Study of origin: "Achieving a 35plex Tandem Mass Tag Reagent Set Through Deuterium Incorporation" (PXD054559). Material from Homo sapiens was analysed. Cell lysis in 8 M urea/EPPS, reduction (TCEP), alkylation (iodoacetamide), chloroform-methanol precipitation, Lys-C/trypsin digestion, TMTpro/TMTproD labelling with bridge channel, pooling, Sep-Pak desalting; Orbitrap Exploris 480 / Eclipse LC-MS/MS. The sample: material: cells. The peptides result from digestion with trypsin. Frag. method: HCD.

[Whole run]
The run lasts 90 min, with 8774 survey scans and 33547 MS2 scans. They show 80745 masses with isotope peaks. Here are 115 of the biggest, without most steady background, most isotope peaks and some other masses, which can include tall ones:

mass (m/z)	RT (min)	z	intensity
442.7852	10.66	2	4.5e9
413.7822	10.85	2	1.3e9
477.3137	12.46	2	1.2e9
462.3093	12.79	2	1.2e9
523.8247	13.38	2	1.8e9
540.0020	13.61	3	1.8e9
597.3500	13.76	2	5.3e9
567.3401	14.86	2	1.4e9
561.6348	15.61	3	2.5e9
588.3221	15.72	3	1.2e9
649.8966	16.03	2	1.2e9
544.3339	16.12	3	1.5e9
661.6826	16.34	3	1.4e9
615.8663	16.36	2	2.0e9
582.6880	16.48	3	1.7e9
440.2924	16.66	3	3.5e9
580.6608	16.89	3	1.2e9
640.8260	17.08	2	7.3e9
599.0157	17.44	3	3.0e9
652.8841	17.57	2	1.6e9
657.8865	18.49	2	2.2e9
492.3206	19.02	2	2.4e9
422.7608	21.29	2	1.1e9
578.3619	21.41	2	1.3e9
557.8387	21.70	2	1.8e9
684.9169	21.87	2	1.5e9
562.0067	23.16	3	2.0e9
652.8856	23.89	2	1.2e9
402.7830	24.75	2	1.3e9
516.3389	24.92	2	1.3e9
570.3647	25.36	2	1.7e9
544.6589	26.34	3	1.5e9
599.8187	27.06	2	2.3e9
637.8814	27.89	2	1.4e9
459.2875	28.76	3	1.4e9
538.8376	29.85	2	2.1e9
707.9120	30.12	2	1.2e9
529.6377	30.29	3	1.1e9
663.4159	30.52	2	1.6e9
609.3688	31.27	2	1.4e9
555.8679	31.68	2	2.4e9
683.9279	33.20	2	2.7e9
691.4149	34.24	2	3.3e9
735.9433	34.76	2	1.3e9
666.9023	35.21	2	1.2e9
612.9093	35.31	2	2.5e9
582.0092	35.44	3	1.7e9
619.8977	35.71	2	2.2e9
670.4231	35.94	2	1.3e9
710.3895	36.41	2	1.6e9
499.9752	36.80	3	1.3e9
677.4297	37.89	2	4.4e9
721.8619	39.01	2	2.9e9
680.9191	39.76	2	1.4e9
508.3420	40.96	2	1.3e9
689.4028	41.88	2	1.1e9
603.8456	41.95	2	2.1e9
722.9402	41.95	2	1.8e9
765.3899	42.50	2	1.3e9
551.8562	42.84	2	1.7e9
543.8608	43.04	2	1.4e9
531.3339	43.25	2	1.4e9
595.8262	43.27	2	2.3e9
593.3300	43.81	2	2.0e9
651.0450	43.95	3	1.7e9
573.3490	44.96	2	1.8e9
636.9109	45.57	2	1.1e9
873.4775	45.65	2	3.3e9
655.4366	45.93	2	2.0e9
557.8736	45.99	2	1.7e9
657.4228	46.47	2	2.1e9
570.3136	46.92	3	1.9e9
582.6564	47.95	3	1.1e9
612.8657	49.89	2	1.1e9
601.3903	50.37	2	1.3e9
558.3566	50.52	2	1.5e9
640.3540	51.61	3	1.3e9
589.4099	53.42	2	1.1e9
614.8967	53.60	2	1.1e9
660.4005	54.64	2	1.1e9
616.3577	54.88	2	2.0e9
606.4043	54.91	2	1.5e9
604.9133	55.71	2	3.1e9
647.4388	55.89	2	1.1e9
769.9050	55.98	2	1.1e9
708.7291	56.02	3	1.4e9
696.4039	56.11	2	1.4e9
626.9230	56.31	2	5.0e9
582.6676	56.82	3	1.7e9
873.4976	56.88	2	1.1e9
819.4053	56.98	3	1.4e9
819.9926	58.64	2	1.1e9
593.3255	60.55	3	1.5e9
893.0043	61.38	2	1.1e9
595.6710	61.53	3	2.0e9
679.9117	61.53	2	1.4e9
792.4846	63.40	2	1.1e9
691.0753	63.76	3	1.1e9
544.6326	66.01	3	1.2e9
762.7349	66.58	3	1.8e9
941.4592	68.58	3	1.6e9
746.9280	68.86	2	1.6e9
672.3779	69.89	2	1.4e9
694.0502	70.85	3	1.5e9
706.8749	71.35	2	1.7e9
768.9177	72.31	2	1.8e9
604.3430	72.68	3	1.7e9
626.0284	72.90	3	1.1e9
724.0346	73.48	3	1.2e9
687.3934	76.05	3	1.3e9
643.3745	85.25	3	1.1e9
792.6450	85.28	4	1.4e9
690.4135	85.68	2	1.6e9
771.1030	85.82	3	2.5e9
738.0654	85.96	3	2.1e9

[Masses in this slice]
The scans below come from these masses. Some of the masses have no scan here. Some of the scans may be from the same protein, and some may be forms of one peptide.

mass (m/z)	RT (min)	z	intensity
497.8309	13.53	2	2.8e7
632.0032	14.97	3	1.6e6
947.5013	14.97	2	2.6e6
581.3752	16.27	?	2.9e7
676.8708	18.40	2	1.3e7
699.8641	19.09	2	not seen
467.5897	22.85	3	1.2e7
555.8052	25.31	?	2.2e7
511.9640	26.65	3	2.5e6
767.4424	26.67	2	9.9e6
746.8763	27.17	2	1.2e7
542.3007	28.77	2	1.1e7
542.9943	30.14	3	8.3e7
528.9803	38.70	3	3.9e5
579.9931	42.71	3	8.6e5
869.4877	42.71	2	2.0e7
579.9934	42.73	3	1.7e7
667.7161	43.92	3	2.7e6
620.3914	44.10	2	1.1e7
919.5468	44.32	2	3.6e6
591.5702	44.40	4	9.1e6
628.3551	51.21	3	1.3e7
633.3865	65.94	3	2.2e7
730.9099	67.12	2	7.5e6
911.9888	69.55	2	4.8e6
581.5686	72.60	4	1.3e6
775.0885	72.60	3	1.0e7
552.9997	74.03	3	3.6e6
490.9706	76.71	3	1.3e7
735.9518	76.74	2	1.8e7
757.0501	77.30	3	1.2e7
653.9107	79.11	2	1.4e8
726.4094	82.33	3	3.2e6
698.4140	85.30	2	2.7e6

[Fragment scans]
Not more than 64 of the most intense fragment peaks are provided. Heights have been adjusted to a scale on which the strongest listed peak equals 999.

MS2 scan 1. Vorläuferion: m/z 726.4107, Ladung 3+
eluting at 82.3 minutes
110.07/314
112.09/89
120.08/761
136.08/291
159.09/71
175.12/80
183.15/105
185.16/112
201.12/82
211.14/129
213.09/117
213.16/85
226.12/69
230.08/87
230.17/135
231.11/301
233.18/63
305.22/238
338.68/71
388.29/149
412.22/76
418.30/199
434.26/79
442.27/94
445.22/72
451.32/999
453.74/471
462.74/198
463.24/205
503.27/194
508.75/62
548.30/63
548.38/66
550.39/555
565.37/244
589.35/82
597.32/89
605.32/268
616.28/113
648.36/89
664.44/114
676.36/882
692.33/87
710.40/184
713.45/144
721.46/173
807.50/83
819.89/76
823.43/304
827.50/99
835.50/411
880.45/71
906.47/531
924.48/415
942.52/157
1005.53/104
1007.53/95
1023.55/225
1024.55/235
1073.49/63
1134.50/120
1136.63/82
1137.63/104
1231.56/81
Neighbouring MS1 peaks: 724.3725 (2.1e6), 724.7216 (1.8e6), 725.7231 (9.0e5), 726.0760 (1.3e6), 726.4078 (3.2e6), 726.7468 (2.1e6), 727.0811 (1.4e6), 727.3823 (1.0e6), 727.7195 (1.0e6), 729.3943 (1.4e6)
Peptide call: [+304.2071]-ENGAFTVLVDNYVK[+304.2071] (high, 99%)
Fragment matches:
- imm. F, 120.08
- imm. Y, 136.08
- internal VL-CO, 185.16
- internal TV, 201.12
- internal VL, 213.16
- internal DN, 230.08
- cleaved tag, 305.22
- b1, 434.26
- y1, 451.32
- b2, 548.30
- y2, 550.39
- b3, 605.32
- a4, 648.36
- b4, 676.36
- y3, 713.45
- b5, 823.43
- y4, 827.50
- b6-H2O, 906.47
- b6, 924.48
- y5, 942.52
- b7-H2O, 1005.53
- b7, 1023.55
- b7 iso1, 1024.55
- b8, 1136.63
- b8 iso1, 1137.63

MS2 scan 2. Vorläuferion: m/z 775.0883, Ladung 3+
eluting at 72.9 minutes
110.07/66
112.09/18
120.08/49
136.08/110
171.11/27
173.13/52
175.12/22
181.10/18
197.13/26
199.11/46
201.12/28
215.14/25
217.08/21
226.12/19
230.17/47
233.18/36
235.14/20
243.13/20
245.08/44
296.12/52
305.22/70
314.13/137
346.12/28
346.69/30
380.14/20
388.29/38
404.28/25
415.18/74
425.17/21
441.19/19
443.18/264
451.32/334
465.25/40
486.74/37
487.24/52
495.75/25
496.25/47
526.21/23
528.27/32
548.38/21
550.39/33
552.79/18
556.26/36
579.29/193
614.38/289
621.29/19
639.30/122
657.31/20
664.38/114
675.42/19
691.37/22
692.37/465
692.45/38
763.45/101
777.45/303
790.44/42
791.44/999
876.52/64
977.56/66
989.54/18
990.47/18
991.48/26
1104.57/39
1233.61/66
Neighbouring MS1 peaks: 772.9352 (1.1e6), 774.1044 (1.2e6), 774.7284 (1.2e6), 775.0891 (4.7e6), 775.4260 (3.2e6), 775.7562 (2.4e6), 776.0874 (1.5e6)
Peptide call: [+304.2071]-C[+57.0215]NLVPTDEITVYYK[+304.2071] (high, 99%)
Fragment matches:
- imm. Y, 136.08
- internal PT-CO, 171.11
- internal TV-CO, 173.13
- internal PT-H2O, 181.10
- internal VP, 197.13
- internal PT, 199.11
- internal TV, 201.12
- internal IT, 215.14
- internal TD, 217.08
- internal EI, 243.13
- internal DE, 245.08
- internal PTD-H2O, 296.12
- cleaved tag, 305.22
- internal PTD, 314.13
- internal TDE, 346.12
- internal PTDE, 443.18
- y1, 451.32
- b1, 465.25
- internal PTDEI, 556.26
- b2, 579.29
- y2, 614.38
- internal PTDEIT, 657.31
- a3, 664.38
- b3, 692.37
- a4, 763.45
- y3, 777.45
- b4, 791.44
- y4, 876.52
- y5, 977.56
- b6, 989.54
- b7, 1104.57
- b8, 1233.61

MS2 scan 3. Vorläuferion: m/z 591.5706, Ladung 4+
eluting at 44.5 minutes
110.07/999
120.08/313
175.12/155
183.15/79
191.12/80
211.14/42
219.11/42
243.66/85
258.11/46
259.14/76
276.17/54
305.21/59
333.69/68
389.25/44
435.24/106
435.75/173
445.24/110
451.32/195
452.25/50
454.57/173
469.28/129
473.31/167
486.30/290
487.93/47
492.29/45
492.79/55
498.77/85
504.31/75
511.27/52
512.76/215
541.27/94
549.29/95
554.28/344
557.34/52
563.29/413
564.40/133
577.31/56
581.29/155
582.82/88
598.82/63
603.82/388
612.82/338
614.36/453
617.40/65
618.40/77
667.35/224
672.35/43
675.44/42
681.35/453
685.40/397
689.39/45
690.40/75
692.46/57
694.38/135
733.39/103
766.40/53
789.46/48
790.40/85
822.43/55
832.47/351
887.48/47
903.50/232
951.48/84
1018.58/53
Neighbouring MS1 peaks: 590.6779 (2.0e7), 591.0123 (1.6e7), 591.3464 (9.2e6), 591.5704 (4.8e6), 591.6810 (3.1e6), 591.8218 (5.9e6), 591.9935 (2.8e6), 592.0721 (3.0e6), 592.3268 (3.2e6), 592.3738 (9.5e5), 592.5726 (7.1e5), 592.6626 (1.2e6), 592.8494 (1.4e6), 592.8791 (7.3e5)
Peptide call: [+304.2071]-PAMEGPHTVHVAFAGAPITR (high, 99%)
Fragment matches:
- imm. H, 110.07
- imm. F, 120.08
- y1, 175.12
- internal PI-CO, 183.15
- internal AF-CO, 191.12
- internal PI, 211.14
- internal AF, 219.11
- y4++, 243.66
- y2-NH3, 259.14
- y2, 276.17
- cleaved tag, 305.21
- y3, 389.25
- b10+++, 454.57
- y4-NH3, 469.28
- b2, 473.31
- y4, 486.30
- y10-H2O++, 492.79
- b12+++, 511.27
- b7++, 512.76
- b8-H2O++, 554.28
- y5, 557.34
- b8++, 563.29
- b9-H2O++, 603.82
- b9++, 612.82
- y6, 614.36
- b10-H2O++, 672.35
- b10++, 681.35
- y7, 685.40
- b4, 733.39
- b12++, 766.40
- y8, 832.47
- y9, 903.50

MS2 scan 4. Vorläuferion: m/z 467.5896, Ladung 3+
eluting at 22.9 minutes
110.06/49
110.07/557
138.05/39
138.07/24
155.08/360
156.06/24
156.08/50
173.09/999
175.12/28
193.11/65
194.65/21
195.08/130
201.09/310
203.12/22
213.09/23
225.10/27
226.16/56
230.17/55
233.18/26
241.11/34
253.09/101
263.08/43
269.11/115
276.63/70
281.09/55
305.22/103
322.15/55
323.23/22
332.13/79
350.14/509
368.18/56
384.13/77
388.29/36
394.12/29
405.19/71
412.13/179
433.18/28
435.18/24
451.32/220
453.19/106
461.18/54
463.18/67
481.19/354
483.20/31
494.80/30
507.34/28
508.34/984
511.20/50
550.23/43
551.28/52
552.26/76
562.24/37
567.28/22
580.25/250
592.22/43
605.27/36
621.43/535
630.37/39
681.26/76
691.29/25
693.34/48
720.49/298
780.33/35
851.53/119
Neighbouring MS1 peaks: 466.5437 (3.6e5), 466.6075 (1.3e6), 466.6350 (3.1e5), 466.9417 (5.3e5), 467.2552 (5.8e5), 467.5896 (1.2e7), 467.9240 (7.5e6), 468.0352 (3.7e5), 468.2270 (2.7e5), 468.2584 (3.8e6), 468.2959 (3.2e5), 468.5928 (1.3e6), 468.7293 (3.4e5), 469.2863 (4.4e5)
Peptide call: AEPDHMVLGK[+304.2071] (high, 99%)
Fragment matches:
- imm. H, 110.07
- a2, 173.09
- b2, 201.09
- internal PD, 213.09
- internal DH-CO, 225.10
- y1++, 226.16
- internal HM-CO, 241.11
- internal DH, 253.09
- internal HM, 269.11
- cleaved tag, 305.22
- b6-H2O++, 332.13
- internal PDH, 350.14
- internal HMV, 368.18
- internal DHM, 384.13
- y1, 451.32
- internal PDHM, 481.19
- internal DHMV, 483.20
- y6++, 494.80
- y2, 508.34
- b5, 550.23
- internal PDHMV, 580.25
- y3, 621.43
- b6, 681.26
- internal PDHMVL, 693.34
- y4, 720.49
- b7, 780.33
- y5, 851.53

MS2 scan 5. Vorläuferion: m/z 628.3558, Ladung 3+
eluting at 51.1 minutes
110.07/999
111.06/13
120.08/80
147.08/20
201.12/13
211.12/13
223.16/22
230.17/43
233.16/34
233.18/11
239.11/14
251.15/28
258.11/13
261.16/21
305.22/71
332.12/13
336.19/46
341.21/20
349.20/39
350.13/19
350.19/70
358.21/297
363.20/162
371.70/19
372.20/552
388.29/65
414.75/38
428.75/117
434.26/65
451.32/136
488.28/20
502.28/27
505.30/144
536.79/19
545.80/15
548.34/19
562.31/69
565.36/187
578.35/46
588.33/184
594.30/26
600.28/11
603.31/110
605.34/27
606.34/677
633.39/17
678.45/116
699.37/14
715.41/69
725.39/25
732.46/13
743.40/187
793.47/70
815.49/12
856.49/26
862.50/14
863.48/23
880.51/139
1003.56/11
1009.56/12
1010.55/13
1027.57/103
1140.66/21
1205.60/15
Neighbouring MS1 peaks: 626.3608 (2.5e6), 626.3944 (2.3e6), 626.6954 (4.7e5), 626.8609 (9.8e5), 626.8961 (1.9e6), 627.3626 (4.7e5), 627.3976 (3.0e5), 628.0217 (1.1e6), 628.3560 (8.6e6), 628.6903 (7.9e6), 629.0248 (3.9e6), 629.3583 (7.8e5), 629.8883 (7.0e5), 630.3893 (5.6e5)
Peptide call: [+304.2071]-EATHLFSDLNK[+304.2071] (high, 99%)
Fragment matches:
- imm. H, 110.07
- imm. F, 120.08
- internal TH-CO, 211.12
- internal HL-CO, 223.16
- internal LF-CO, 233.16
- internal TH, 239.11
- internal HL, 251.15
- internal LF, 261.16
- cleaved tag, 305.22
- internal FSD-H2O, 332.12
- internal FSD, 350.13
- b4-H2O++, 363.20
- b4++, 372.20
- b5++, 428.75
- b1, 434.26
- y1, 451.32
- b6++, 502.28
- b2, 505.30
- b7-H2O++, 536.79
- b7++, 545.80
- y2-NH3, 548.34
- y7-NH3++, 562.31
- y2, 565.36
- a3, 578.35
- b3-H2O, 588.33
- b8-H2O++, 594.30
- b8++, 603.31
- b3, 606.34
- y3, 678.45
- a4, 715.41
- b4, 743.40
- y4, 793.47
- b5, 856.49
- y5-H2O, 862.50
- y5-NH3, 863.48
- y5, 880.51
- b6, 1003.56
- y6-H2O, 1009.56
- y6-NH3, 1010.55
- y6, 1027.57
- y7, 1140.66
- b8, 1205.60

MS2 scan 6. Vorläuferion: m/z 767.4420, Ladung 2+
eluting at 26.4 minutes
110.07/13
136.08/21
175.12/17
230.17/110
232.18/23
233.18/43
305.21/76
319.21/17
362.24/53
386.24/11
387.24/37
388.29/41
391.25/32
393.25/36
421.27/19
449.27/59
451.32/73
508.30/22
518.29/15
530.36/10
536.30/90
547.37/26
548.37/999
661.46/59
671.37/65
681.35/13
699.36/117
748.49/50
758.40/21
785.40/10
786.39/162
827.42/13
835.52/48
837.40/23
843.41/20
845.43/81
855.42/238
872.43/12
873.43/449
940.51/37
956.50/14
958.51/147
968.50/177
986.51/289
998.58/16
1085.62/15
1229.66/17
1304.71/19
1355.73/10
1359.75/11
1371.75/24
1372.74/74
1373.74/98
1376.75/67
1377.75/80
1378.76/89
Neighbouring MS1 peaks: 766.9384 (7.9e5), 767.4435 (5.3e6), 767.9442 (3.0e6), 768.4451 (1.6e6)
Peptide call: [+304.2071]-GSSYSSIPK[+304.2071] (high, 99%)
Fragment matches:
- imm. Y, 136.08
- cleaved tag, 305.21
- b1, 362.24
- a2, 421.27
- b2, 449.27
- y1, 451.32
- a3, 508.30
- b3-H2O, 518.29
- y2-H2O, 530.36
- b3, 536.30
- y2, 548.37
- y3, 661.46
- a4, 671.37
- b4-H2O, 681.35
- b4, 699.36
- y4, 748.49
- a5, 758.40
- b5, 786.39
- y5, 835.52
- a6, 845.43
- b6-H2O, 855.42
- b6, 873.43
- a7, 958.51
- b7-H2O, 968.50
- b7, 986.51
- y6, 998.58
- y7, 1085.62

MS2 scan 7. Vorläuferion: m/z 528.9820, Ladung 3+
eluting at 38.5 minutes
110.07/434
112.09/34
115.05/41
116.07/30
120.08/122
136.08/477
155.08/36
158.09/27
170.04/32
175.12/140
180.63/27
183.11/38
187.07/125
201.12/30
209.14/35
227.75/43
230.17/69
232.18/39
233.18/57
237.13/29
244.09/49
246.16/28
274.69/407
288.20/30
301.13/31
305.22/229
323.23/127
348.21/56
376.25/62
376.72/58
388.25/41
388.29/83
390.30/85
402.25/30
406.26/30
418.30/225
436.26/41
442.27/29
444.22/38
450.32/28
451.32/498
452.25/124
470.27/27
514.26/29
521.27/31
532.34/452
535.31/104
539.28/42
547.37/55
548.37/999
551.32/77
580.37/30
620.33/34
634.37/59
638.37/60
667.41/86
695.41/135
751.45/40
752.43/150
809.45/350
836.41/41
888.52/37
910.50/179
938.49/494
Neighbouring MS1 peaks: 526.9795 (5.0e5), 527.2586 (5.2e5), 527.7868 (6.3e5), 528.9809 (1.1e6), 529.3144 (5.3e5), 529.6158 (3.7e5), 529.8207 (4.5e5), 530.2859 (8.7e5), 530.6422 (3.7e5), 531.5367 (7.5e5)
Peptide call: [+304.2071]-INYGGEVPK[+304.2071] (high, 99%)
Fragment matches:
- internal GG, 115.05
- imm. Y, 136.08
- internal GE, 187.07
- internal GGE, 244.09
- y2++, 274.69
- cleaved tag, 305.22
- a1, 390.30
- b1, 418.30
- y1, 451.32
- b2, 532.34
- y2, 548.37
- a3, 667.41
- b3, 695.41
- b4, 752.43
- b5, 809.45
- a6, 910.50
- b6, 938.49

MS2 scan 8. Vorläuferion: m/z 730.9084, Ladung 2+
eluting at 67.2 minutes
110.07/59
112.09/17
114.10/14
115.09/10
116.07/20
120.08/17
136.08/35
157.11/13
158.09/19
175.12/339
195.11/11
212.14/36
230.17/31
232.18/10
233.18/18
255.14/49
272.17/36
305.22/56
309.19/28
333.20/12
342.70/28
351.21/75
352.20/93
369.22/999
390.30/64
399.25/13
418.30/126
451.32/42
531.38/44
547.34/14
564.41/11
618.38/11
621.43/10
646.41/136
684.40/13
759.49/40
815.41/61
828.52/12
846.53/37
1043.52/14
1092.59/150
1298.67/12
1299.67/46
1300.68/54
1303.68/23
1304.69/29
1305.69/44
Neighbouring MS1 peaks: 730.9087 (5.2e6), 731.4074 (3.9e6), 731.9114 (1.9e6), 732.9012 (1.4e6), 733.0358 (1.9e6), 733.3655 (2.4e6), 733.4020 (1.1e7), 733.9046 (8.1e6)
Peptide call: [+304.2071]-IIDLSMDPPR (high, 99%)
Fragment matches:
- imm. R-NH3, 112.09
- y1-H2O, 157.11
- y1-NH3, 158.09
- y1, 175.12
- internal PP, 195.11
- y2-NH3, 255.14
- y2, 272.17
- cleaved tag, 305.22
- y3-H2O, 351.21
- y3-NH3, 352.20
- y3, 369.22
- a1, 390.30
- b1, 418.30
- b2, 531.38
- b3, 646.41
- b4, 759.49
- y7, 815.41
- b5-H2O, 828.52
- b5, 846.53
- y9, 1043.52
- b7, 1092.59

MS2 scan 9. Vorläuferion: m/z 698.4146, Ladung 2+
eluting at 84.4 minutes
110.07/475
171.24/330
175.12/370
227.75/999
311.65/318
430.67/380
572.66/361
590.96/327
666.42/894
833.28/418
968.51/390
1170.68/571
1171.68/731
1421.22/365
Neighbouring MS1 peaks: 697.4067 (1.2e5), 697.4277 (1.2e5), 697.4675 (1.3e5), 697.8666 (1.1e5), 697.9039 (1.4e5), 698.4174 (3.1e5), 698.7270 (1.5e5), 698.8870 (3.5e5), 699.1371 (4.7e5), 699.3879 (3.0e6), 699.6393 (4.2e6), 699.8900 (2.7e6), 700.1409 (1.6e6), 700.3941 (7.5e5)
Peptide call: not identified

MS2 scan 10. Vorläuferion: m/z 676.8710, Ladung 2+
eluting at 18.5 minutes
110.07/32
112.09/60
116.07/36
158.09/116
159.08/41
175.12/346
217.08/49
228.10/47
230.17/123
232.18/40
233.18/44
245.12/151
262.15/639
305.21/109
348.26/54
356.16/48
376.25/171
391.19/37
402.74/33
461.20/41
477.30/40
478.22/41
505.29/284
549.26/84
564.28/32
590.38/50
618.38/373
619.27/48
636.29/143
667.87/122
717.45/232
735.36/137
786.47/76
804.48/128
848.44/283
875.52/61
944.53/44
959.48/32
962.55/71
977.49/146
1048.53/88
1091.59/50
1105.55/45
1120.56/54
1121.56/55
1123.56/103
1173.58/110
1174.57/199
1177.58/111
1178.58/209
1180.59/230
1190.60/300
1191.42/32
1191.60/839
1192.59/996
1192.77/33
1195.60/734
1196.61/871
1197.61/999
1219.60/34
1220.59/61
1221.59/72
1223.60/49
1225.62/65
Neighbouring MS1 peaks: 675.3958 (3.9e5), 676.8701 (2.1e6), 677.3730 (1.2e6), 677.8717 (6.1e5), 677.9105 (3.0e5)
Peptide call: [+304.2071]-AEIVSASESR (high, 99%)
Fragment matches:
- imm. R-NH3, 112.09
- y1-NH3, 158.09
- y1, 175.12
- y2-NH3, 245.12
- y2, 262.15
- cleaved tag, 305.21
- a1, 348.26
- b1, 376.25
- y3, 391.19
- y4-NH3, 461.20
- a2, 477.30
- y4, 478.22
- b2, 505.29
- y5, 549.26
- a3, 590.38
- b3, 618.38
- y6-NH3, 619.27
- y6, 636.29
- precursor-H2O++, 667.87
- b4, 717.45
- y7, 735.36
- b5-H2O, 786.47
- b5, 804.48
- y8, 848.44
- b6, 875.52
- b7-H2O, 944.53
- y9-H2O, 959.48
- b7, 962.55
- y9, 977.49
- b8, 1091.59

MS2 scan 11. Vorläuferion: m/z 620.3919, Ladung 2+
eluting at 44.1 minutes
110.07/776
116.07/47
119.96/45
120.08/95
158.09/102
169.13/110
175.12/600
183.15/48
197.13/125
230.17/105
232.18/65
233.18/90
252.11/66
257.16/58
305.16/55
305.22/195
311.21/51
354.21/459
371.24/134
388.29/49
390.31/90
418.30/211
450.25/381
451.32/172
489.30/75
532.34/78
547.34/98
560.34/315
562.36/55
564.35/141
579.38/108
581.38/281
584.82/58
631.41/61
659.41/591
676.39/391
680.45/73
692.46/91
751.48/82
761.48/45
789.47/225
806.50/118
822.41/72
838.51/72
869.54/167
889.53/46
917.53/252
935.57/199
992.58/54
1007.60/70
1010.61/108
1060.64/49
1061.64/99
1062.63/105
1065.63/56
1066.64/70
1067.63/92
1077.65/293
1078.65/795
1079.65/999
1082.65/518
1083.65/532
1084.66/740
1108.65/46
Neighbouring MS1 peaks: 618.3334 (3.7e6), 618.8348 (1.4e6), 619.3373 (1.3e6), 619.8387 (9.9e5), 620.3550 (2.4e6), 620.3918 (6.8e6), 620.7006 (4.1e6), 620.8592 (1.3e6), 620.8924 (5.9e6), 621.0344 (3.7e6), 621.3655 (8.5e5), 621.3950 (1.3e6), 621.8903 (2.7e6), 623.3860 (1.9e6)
Peptide call: [+304.2071]-PSAVPLPVR (high, 99%)
Fragment matches:
- y1-NH3, 158.09
- y1, 175.12
- y2-NH3, 257.16
- cleaved tag, 305.22
- y3-NH3, 354.21
- y3, 371.24
- b2, 489.30
- a3, 532.34
- b3, 560.34
- y5-NH3, 564.35
- y5, 581.38
- a4, 631.41
- b4, 659.41
- y6, 680.45
- y7, 751.48
- y8, 838.51
- b6, 869.54

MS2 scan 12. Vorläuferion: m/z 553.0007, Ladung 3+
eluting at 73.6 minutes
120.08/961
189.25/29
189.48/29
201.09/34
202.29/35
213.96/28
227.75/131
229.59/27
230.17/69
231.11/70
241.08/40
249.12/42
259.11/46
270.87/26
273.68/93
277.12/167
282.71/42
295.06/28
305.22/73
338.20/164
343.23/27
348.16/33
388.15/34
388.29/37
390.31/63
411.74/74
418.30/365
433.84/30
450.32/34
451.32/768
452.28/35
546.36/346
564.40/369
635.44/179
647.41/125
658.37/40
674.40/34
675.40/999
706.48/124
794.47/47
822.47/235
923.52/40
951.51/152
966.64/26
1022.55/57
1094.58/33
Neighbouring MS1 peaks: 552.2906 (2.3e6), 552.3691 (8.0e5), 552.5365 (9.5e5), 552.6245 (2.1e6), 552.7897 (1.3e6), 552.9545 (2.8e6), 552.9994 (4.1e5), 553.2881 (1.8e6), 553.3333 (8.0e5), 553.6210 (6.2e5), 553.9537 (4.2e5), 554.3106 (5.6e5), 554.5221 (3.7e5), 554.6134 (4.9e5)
Peptide call: [+304.2071]-LQEFEAAIK[+304.2071] (medium, 70%) / [+304.2071]-IQEFEAALK[+304.2071] (very low, 25%)
Mass alone cannot separate the I and L versions.
Fragment matches for the first candidate:
- imm. F, 120.08
- internal EA, 201.09
- internal EF-CO, 249.12
- internal EF-H2O, 259.11
- internal EF, 277.12
- y2++, 282.71
- cleaved tag, 305.22
- internal FEA, 348.16
- a1, 390.31
- b1, 418.30
- y1, 451.32
- b2, 546.36
- y2, 564.40
- y3, 635.44
- a3, 647.41
- b3-NH3, 658.37
- b3, 675.40
- y4, 706.48
- b4, 822.47
- a5, 923.52
- b5, 951.51
- b6, 1022.55

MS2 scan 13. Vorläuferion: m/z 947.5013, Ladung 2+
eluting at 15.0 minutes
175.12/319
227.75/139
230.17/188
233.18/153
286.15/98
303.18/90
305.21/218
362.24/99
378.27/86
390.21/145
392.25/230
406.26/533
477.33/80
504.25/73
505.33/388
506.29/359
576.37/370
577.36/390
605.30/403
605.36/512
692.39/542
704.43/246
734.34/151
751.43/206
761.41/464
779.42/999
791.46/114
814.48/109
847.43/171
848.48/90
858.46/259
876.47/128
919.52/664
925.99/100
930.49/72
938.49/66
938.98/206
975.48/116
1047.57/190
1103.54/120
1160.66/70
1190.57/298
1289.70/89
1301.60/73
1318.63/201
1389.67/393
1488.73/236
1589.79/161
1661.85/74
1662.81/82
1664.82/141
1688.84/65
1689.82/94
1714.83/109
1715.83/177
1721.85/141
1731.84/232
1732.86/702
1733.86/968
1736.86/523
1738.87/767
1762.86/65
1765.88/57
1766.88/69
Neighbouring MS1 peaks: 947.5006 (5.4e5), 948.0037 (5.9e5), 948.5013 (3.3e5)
Peptide call: [+304.2071]-TVAQSQQLETNSQR (high, 99%)
Fragment matches:
- y1, 175.12
- y2-NH3, 286.15
- y2, 303.18
- cleaved tag, 305.21
- a1, 378.27
- y3, 390.21
- b1, 406.26
- a2, 477.33
- y4, 504.25
- b2, 505.33
- b3, 576.37
- y5, 605.30
- b4, 704.43
- y6, 734.34
- b5, 791.46
- y7, 847.43
- b6, 919.52
- precursor-H2O++, 938.49
- precursor-NH3++, 938.98
- y8, 975.48
- b7, 1047.57
- y9, 1103.54
- b8, 1160.66
- y10, 1190.57
- b9, 1289.70
- y11-NH3, 1301.60
- y11, 1318.63
- y12, 1389.67
- y13, 1488.73

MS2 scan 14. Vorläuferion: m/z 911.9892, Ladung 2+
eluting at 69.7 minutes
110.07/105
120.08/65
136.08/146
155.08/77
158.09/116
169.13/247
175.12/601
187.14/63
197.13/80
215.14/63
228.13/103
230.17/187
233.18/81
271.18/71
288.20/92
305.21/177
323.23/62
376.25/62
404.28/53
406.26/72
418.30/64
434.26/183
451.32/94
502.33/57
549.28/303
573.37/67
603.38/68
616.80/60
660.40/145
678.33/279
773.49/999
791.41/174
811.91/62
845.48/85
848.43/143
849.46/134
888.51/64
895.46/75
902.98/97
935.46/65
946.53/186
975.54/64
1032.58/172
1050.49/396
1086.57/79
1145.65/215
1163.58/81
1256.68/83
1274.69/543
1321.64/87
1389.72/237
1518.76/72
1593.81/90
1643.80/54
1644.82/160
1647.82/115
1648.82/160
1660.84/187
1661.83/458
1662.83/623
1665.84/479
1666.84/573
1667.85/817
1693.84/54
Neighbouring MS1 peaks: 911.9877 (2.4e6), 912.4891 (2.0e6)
Peptide call: [+304.2071]-EDELGSDISALTLR (high, 99%)
Fragment matches:
- y1-NH3, 158.09
- y1, 175.12
- internal LT-CO, 187.14
- internal LT-H2O, 197.13
- internal LT, 215.14
- y2-NH3, 271.18
- y2, 288.20
- cleaved tag, 305.21
- a1, 406.26
- b1, 434.26
- y4, 502.33
- b2, 549.28
- y5, 573.37
- y6, 660.40
- b3, 678.33
- y7, 773.49
- b4, 791.41
- b5, 848.43
- y8, 888.51
- precursor-H2O++, 902.98
- b6, 935.46
- y9, 975.54
- b7, 1050.49
- y11, 1145.65
- b8, 1163.58
- y12-H2O, 1256.68
- y12, 1274.69
- b10, 1321.64
- y13, 1389.72

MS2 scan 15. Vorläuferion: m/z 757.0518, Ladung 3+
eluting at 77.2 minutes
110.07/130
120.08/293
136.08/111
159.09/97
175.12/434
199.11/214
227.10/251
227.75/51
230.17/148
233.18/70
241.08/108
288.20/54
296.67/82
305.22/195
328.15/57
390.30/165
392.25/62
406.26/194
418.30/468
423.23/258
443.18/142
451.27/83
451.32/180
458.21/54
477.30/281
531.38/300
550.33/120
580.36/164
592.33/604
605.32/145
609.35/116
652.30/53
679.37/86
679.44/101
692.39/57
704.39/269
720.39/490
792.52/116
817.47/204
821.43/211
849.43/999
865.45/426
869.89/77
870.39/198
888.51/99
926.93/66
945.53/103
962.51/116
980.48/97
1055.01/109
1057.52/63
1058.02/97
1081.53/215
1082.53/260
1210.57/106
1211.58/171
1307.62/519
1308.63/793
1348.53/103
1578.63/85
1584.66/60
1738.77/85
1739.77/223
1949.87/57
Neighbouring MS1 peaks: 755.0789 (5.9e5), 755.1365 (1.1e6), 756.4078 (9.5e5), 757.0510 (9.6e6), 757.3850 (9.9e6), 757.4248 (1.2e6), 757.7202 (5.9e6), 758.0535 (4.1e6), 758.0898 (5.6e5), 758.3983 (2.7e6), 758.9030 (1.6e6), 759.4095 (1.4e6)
Peptide call: [+304.2071]-TADQEIPETDWEVYLR (high, 99%)
Fragment matches:
- imm. Y, 136.08
- imm. W, 159.09
- y1, 175.12
- internal PE-CO, 199.11
- internal PE, 227.10
- y2, 288.20
- cleaved tag, 305.22
- internal PET, 328.15
- b1, 406.26
- internal PETD, 443.18
- y3, 451.27
- b2, 477.30
- y4, 550.33
- b3, 592.33
- a4, 692.39
- b4, 720.39
- a5, 821.43
- b5, 849.43
- y6, 865.45
- b6, 962.51
- y7, 980.48
- y8, 1081.53
- y8 iso1, 1082.53
- y9, 1210.57
- y10, 1307.62
- y10 iso1, 1308.63

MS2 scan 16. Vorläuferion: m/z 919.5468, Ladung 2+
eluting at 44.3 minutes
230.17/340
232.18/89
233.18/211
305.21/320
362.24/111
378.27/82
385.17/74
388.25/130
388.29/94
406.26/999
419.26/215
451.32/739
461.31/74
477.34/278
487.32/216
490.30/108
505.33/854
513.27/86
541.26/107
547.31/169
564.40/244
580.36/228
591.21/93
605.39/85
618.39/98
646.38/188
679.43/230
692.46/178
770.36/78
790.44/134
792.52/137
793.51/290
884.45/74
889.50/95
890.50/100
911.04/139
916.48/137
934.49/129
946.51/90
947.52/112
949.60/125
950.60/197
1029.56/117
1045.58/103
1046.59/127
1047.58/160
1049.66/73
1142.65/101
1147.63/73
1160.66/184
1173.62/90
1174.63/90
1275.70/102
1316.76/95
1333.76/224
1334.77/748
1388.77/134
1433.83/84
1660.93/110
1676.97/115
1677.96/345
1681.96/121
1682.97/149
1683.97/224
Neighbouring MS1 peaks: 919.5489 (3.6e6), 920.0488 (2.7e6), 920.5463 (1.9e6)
Peptide call: [+304.2071]-TVPGTEGVTQLK[+304.2071] (high, 99%)
Fragment matches:
- cleaved tag, 305.21
- a1, 378.27
- internal PGTE, 385.17
- b1, 406.26
- y1, 451.32
- a2, 477.34
- b2-H2O, 487.32
- b2, 505.33
- internal PGTEGV, 541.26
- y2, 564.40
- y3, 692.46
- y4, 793.51
- b6, 889.50
- precursor-NH3++, 911.04
- b7, 946.51
- y6, 949.60
- b8, 1045.58
- b8 iso1, 1046.59
- y10, 1333.76

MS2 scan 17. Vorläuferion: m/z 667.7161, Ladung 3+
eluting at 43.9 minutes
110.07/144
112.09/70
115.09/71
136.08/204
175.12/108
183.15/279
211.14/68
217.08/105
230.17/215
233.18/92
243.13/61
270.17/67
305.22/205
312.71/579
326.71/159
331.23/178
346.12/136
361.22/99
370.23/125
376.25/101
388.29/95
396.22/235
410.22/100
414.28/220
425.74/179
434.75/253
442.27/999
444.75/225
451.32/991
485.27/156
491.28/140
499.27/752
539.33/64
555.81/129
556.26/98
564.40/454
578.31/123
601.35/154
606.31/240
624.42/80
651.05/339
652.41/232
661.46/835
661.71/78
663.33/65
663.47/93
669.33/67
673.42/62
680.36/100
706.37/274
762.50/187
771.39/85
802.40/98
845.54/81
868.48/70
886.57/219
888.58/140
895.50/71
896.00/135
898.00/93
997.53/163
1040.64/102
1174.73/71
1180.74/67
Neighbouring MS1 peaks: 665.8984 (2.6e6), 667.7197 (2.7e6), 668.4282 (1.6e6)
Peptide call: [+304.2071]-HPISEELETPIK[+304.2071] (fairly high, 90%)
Fragment matches:
- imm. H, 110.07
- internal PI-CO, 183.15
- internal PI, 211.14
- internal SE, 217.08
- internal EL, 243.13
- b2++, 270.17
- cleaved tag, 305.22
- b3++, 326.71
- y3++, 331.23
- internal SEE, 346.12
- b4-H2O++, 361.22
- b4++, 370.23
- a1, 414.28
- b5-H2O++, 425.74
- b5++, 434.75
- b1, 442.27
- y1, 451.32
- b6++, 499.27
- b2, 539.33
- b7++, 555.81
- internal PISEE, 556.26
- y2, 564.40
- a3, 624.42
- b3, 652.41
- y3, 661.46
- y4, 762.50
- b5, 868.48
- b6, 997.53

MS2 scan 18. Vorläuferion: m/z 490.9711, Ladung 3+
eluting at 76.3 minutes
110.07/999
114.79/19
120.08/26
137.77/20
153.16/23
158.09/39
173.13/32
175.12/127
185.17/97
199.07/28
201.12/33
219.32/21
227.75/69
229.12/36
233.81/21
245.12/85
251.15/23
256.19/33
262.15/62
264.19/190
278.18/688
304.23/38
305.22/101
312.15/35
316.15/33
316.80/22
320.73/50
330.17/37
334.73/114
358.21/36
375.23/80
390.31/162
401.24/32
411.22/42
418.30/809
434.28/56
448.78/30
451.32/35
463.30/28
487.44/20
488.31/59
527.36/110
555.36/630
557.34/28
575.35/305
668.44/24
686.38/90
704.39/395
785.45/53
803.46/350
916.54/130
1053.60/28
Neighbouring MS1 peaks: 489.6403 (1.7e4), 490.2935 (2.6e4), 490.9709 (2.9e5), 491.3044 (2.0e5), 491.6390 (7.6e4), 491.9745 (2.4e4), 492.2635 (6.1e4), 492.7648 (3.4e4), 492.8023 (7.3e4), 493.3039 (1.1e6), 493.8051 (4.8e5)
Peptide call: [+304.2071]-LHLVESLLSR (high, 99%)
Fragment matches:
- imm. H, 110.07
- y1-NH3, 158.09
- internal SL-CO, 173.13
- y1, 175.12
- internal SL, 201.12
- internal VE, 229.12
- y2-NH3, 245.12
- internal HL, 251.15
- y2, 262.15
- b2++, 278.18
- cleaved tag, 305.22
- internal ESL-H2O, 312.15
- internal VES, 316.15
- internal ESL, 330.17
- b3++, 334.73
- y3-NH3, 358.21
- y3, 375.23
- a1, 390.31
- internal SLLS, 401.24
- b1, 418.30
- b5++, 448.78
- y4, 488.31
- a2, 527.36
- b2, 555.36
- y5-H2O, 557.34
- y5, 575.35
- b3, 668.44
- y6-H2O, 686.38
- y6, 704.39
- y7-H2O, 785.45
- y7, 803.46
- y8, 916.54
- y9, 1053.60

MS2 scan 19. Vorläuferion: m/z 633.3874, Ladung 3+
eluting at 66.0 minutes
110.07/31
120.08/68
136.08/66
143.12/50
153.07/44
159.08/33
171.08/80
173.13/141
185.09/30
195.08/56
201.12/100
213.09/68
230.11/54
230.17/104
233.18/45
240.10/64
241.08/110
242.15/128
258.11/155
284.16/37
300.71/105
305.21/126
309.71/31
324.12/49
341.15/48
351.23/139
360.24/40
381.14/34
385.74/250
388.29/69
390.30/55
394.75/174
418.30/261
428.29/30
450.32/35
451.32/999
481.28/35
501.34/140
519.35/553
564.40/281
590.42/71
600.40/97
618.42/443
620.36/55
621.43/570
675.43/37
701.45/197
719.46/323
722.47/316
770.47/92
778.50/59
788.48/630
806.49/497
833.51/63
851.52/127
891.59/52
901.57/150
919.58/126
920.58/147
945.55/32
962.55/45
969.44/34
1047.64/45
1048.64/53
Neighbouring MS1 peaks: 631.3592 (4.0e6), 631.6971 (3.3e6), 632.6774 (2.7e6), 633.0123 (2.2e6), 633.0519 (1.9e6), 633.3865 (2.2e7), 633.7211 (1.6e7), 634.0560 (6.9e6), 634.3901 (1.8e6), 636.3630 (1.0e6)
Peptide call: [+304.2071]-LTVTSLQETGLK[+304.2071] (high, 99%)
Fragment matches:
- internal TG, 159.08
- internal TV-CO, 173.13
- internal TV, 201.12
- internal QE-CO, 230.11
- internal QE-H2O, 240.10
- internal LQ, 242.15
- internal QE, 258.11
- cleaved tag, 305.21
- a1, 390.30
- b1, 418.30
- y1, 451.32
- y6-H2O++, 481.28
- b2-H2O, 501.34
- b2, 519.35
- y2, 564.40
- a3, 590.42
- b3-H2O, 600.40
- b3, 618.42
- y3, 621.43
- b4-H2O, 701.45
- b4, 719.46
- y4, 722.47
- a5, 778.50
- b5-H2O, 788.48
- b5, 806.49
- y5-H2O, 833.51
- y5, 851.52
- a6, 891.59
- b6-H2O, 901.57
- b6, 919.58
- b6 iso1, 920.58
- y6-NH3, 962.55
- b7, 1047.64
- b7 iso1, 1048.64

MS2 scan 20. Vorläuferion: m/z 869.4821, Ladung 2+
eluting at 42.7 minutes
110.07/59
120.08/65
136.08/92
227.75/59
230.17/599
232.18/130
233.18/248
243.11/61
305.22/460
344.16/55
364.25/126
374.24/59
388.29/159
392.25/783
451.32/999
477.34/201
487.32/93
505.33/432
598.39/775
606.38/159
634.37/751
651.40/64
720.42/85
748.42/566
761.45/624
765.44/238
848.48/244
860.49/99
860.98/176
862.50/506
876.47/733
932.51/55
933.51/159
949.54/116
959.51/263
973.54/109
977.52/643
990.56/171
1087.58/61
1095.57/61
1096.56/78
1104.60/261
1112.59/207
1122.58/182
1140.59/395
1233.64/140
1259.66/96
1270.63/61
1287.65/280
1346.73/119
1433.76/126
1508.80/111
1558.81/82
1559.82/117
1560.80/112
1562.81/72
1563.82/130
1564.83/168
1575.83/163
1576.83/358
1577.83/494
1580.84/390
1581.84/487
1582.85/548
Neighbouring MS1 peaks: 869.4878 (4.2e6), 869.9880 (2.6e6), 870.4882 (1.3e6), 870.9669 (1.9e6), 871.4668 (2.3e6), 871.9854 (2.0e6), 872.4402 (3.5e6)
Peptide call: [+304.2071]-SLENQTYFK[+304.2071] (fairly high, 90%)
Fragment matches:
- imm. F, 120.08
- imm. Y, 136.08
- internal NQ, 243.11
- cleaved tag, 305.22
- internal NQT, 344.16
- a1, 364.25
- b1, 392.25
- y1, 451.32
- a2, 477.34
- b2-H2O, 487.32
- b2, 505.33
- y2, 598.39
- a3, 606.38
- b3, 634.37
- a4, 720.42
- b4, 748.42
- y3, 761.45
- a5, 848.48
- precursor-H2O++, 860.49
- precursor-NH3++, 860.98
- y4, 862.50
- b5, 876.47
- b6-H2O, 959.51
- y5-NH3, 973.54
- b6, 977.52
- y5, 990.56
- y6-NH3, 1087.58
- y6, 1104.60
- a7, 1112.59
- b7-H2O, 1122.58
- b7, 1140.59
- y7, 1233.64
- a8, 1259.66
- b8-NH3, 1270.63
- b8, 1287.65
- y8, 1346.73

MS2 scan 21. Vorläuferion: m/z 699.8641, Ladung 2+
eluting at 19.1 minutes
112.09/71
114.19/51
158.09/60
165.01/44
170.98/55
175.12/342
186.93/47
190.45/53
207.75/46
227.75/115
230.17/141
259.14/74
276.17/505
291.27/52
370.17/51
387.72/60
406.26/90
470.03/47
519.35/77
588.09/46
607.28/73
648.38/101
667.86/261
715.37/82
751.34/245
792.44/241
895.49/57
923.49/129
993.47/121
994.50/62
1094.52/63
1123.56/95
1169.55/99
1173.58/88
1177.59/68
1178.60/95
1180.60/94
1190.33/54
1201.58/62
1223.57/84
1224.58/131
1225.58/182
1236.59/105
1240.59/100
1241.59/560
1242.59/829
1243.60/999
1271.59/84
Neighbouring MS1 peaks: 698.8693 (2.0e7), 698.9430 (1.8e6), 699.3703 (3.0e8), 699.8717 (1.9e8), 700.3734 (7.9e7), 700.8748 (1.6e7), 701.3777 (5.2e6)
Peptide call: [+304.2071]-TLESGMAETR (high, 99%)
Fragment matches:
- imm. R-NH3, 112.09
- y1-NH3, 158.09
- y1, 175.12
- y2-NH3, 259.14
- y2, 276.17
- b1, 406.26
- b2, 519.35
- y5, 607.28
- b3, 648.38
- y7, 751.34
- b5, 792.44
- a6, 895.49
- b6, 923.49
- y9, 993.47
- b7, 994.50
- b8, 1123.56

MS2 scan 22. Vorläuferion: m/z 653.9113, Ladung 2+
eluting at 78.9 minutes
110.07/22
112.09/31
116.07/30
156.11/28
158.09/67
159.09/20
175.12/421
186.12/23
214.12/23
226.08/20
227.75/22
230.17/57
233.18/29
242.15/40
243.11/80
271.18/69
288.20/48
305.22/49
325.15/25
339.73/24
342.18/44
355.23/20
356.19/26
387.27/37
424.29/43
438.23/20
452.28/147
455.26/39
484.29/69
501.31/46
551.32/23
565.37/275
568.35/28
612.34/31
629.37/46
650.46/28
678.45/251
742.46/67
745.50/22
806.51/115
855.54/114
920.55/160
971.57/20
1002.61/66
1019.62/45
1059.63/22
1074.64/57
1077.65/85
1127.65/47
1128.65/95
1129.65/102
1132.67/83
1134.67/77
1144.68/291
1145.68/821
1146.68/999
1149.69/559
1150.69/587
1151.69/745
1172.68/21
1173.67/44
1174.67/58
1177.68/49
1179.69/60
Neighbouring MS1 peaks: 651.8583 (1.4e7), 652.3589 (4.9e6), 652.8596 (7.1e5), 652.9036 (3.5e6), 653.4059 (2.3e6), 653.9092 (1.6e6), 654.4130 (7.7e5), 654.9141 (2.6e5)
Peptide call: [+304.2071]-FLIQNVLR (high, 99%)
Fragment matches:
- imm. R-NH3, 112.09
- y1-NH3, 158.09
- y1, 175.12
- y2-NH3, 271.18
- y2, 288.20
- cleaved tag, 305.22
- internal QNV, 342.18
- internal LIQ, 355.23
- internal IQN, 356.19
- y3, 387.27
- a1, 424.29
- b1, 452.28
- internal IQNV, 455.26
- y4-NH3, 484.29
- y4, 501.31
- b2, 565.37
- y5-NH3, 612.34
- y5, 629.37
- a3, 650.46
- b3, 678.45
- y6, 742.46
- b4, 806.51
- y7, 855.54
- b5, 920.55
- b6, 1019.62

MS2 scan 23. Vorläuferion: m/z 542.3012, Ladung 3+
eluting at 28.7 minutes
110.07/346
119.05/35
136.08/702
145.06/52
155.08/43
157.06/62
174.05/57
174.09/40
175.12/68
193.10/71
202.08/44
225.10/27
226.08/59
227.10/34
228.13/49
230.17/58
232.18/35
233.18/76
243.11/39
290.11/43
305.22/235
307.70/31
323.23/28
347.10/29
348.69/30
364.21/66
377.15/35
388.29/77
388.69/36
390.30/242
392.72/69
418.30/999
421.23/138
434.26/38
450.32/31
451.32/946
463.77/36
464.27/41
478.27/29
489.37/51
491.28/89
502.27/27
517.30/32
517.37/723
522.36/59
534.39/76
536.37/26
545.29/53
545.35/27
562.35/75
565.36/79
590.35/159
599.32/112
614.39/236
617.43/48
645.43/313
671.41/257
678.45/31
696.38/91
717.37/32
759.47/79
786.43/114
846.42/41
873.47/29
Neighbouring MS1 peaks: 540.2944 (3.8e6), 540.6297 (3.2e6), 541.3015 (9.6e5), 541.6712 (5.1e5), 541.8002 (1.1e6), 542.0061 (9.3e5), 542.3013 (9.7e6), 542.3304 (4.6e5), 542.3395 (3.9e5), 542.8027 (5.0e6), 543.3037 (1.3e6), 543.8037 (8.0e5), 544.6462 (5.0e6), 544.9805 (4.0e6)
Peptide call: no reliable match

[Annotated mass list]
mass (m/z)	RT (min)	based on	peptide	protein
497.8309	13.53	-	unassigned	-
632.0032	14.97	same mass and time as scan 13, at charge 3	[+304.2071]-TVAQSQQLETNSQR	RFC3
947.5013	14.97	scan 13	[+304.2071]-TVAQSQQLETNSQR	RFC3
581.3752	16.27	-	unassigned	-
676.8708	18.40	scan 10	[+304.2071]-AEIVSASESR	AKAP9
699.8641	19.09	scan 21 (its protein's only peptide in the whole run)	[+304.2071]-TLESGMAETR	SLC7A3 (rests on one peptide)
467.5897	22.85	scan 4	AEPDHMVLGK[+304.2071]	IARS1
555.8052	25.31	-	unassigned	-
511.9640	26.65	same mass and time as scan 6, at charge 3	[+304.2071]-GSSYSSIPK[+304.2071]	FLNC
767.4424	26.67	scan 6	[+304.2071]-GSSYSSIPK[+304.2071]	FLNC
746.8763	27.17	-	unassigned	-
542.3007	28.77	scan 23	unassigned	-
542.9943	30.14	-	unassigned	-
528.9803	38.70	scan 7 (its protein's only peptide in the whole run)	[+304.2071]-INYGGEVPK[+304.2071]	SEC14L4 (or a close relative) (rests on one peptide)
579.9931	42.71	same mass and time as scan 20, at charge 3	[+304.2071]-SLENQTYFK[+304.2071]	AKAP9
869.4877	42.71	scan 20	[+304.2071]-SLENQTYFK[+304.2071]	AKAP9
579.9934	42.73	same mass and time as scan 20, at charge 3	[+304.2071]-SLENQTYFK[+304.2071]	AKAP9
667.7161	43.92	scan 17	[+304.2071]-HPISEELETPIK[+304.2071]	TOPBP1
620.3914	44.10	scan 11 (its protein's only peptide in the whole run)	[+304.2071]-PSAVPLPVR	MRPS35 (rests on one peptide)
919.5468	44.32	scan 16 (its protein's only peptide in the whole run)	[+304.2071]-TVPGTEGVTQLK[+304.2071]	ZFYVE21 (or a close relative) (rests on one peptide)
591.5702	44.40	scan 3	[+304.2071]-PAMEGPHTVHVAFAGAPITR	FLNC
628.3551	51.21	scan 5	[+304.2071]-EATHLFSDLNK[+304.2071]	TOPBP1
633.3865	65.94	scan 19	[+304.2071]-LTVTSLQETGLK[+304.2071]	FLNC
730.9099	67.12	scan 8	[+304.2071]-IIDLSMDPPR	NELFE
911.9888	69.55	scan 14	[+304.2071]-EDELGSDISALTLR	AKAP9
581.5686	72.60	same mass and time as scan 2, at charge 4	[+304.2071]-C[+57.0215]NLVPTDEITVYYK[+304.2071]	IARS1
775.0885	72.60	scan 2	[+304.2071]-C[+57.0215]NLVPTDEITVYYK[+304.2071]	IARS1
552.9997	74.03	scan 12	[+304.2071]-LQEFEAAIK[+304.2071] (I or L uncertain)	AKAP9 (or a close relative)
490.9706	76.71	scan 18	[+304.2071]-LHLVESLLSR	ECPAS
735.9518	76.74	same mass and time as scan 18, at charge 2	[+304.2071]-LHLVESLLSR	ECPAS
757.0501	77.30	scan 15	[+304.2071]-TADQEIPETDWEVYLR	RFC3
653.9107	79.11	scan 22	[+304.2071]-FLIQNVLR	IARS1
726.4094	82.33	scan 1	[+304.2071]-ENGAFTVLVDNYVK[+304.2071]	IARS1
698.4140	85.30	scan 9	unassigned	-

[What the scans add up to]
- Scans 1, 2, 4 and 22: 4 peptides of Isoleucine--tRNA ligase, cytoplasmic (IARS1, P41252). These scans cover residues 301-314, 662-669, 894-903 and 1001-1014 of its 1262 residues.
- Scans 3, 6 and 19: 3 peptides of Filamin-C (FLNC, Q14315). These scans cover residues 442-461, 2411-2422 and 2622-2630 of its 2725 residues.
- Scans 5 and 17: 2 peptides of DNA topoisomerase 2-binding protein 1 (TOPBP1, Q92547). These scans cover residues 1213-1224 and 1433-1443 of its 1522 residues.
- Scans 10, 12, 14 and 20: 4 peptides of A-kinase anchor protein 9 (AKAP9, Q99996). These scans cover residues 193-201, 573-582, 2476-2484 and 2594-2607 of its 3907 residues. 1 of the peptides could also come from a close relative.
- Scans 13 and 15: 2 peptides of Replication factor C subunit 3 (RFC3, P40938). These scans cover residues 114-127 and 241-256 of its 356 residues.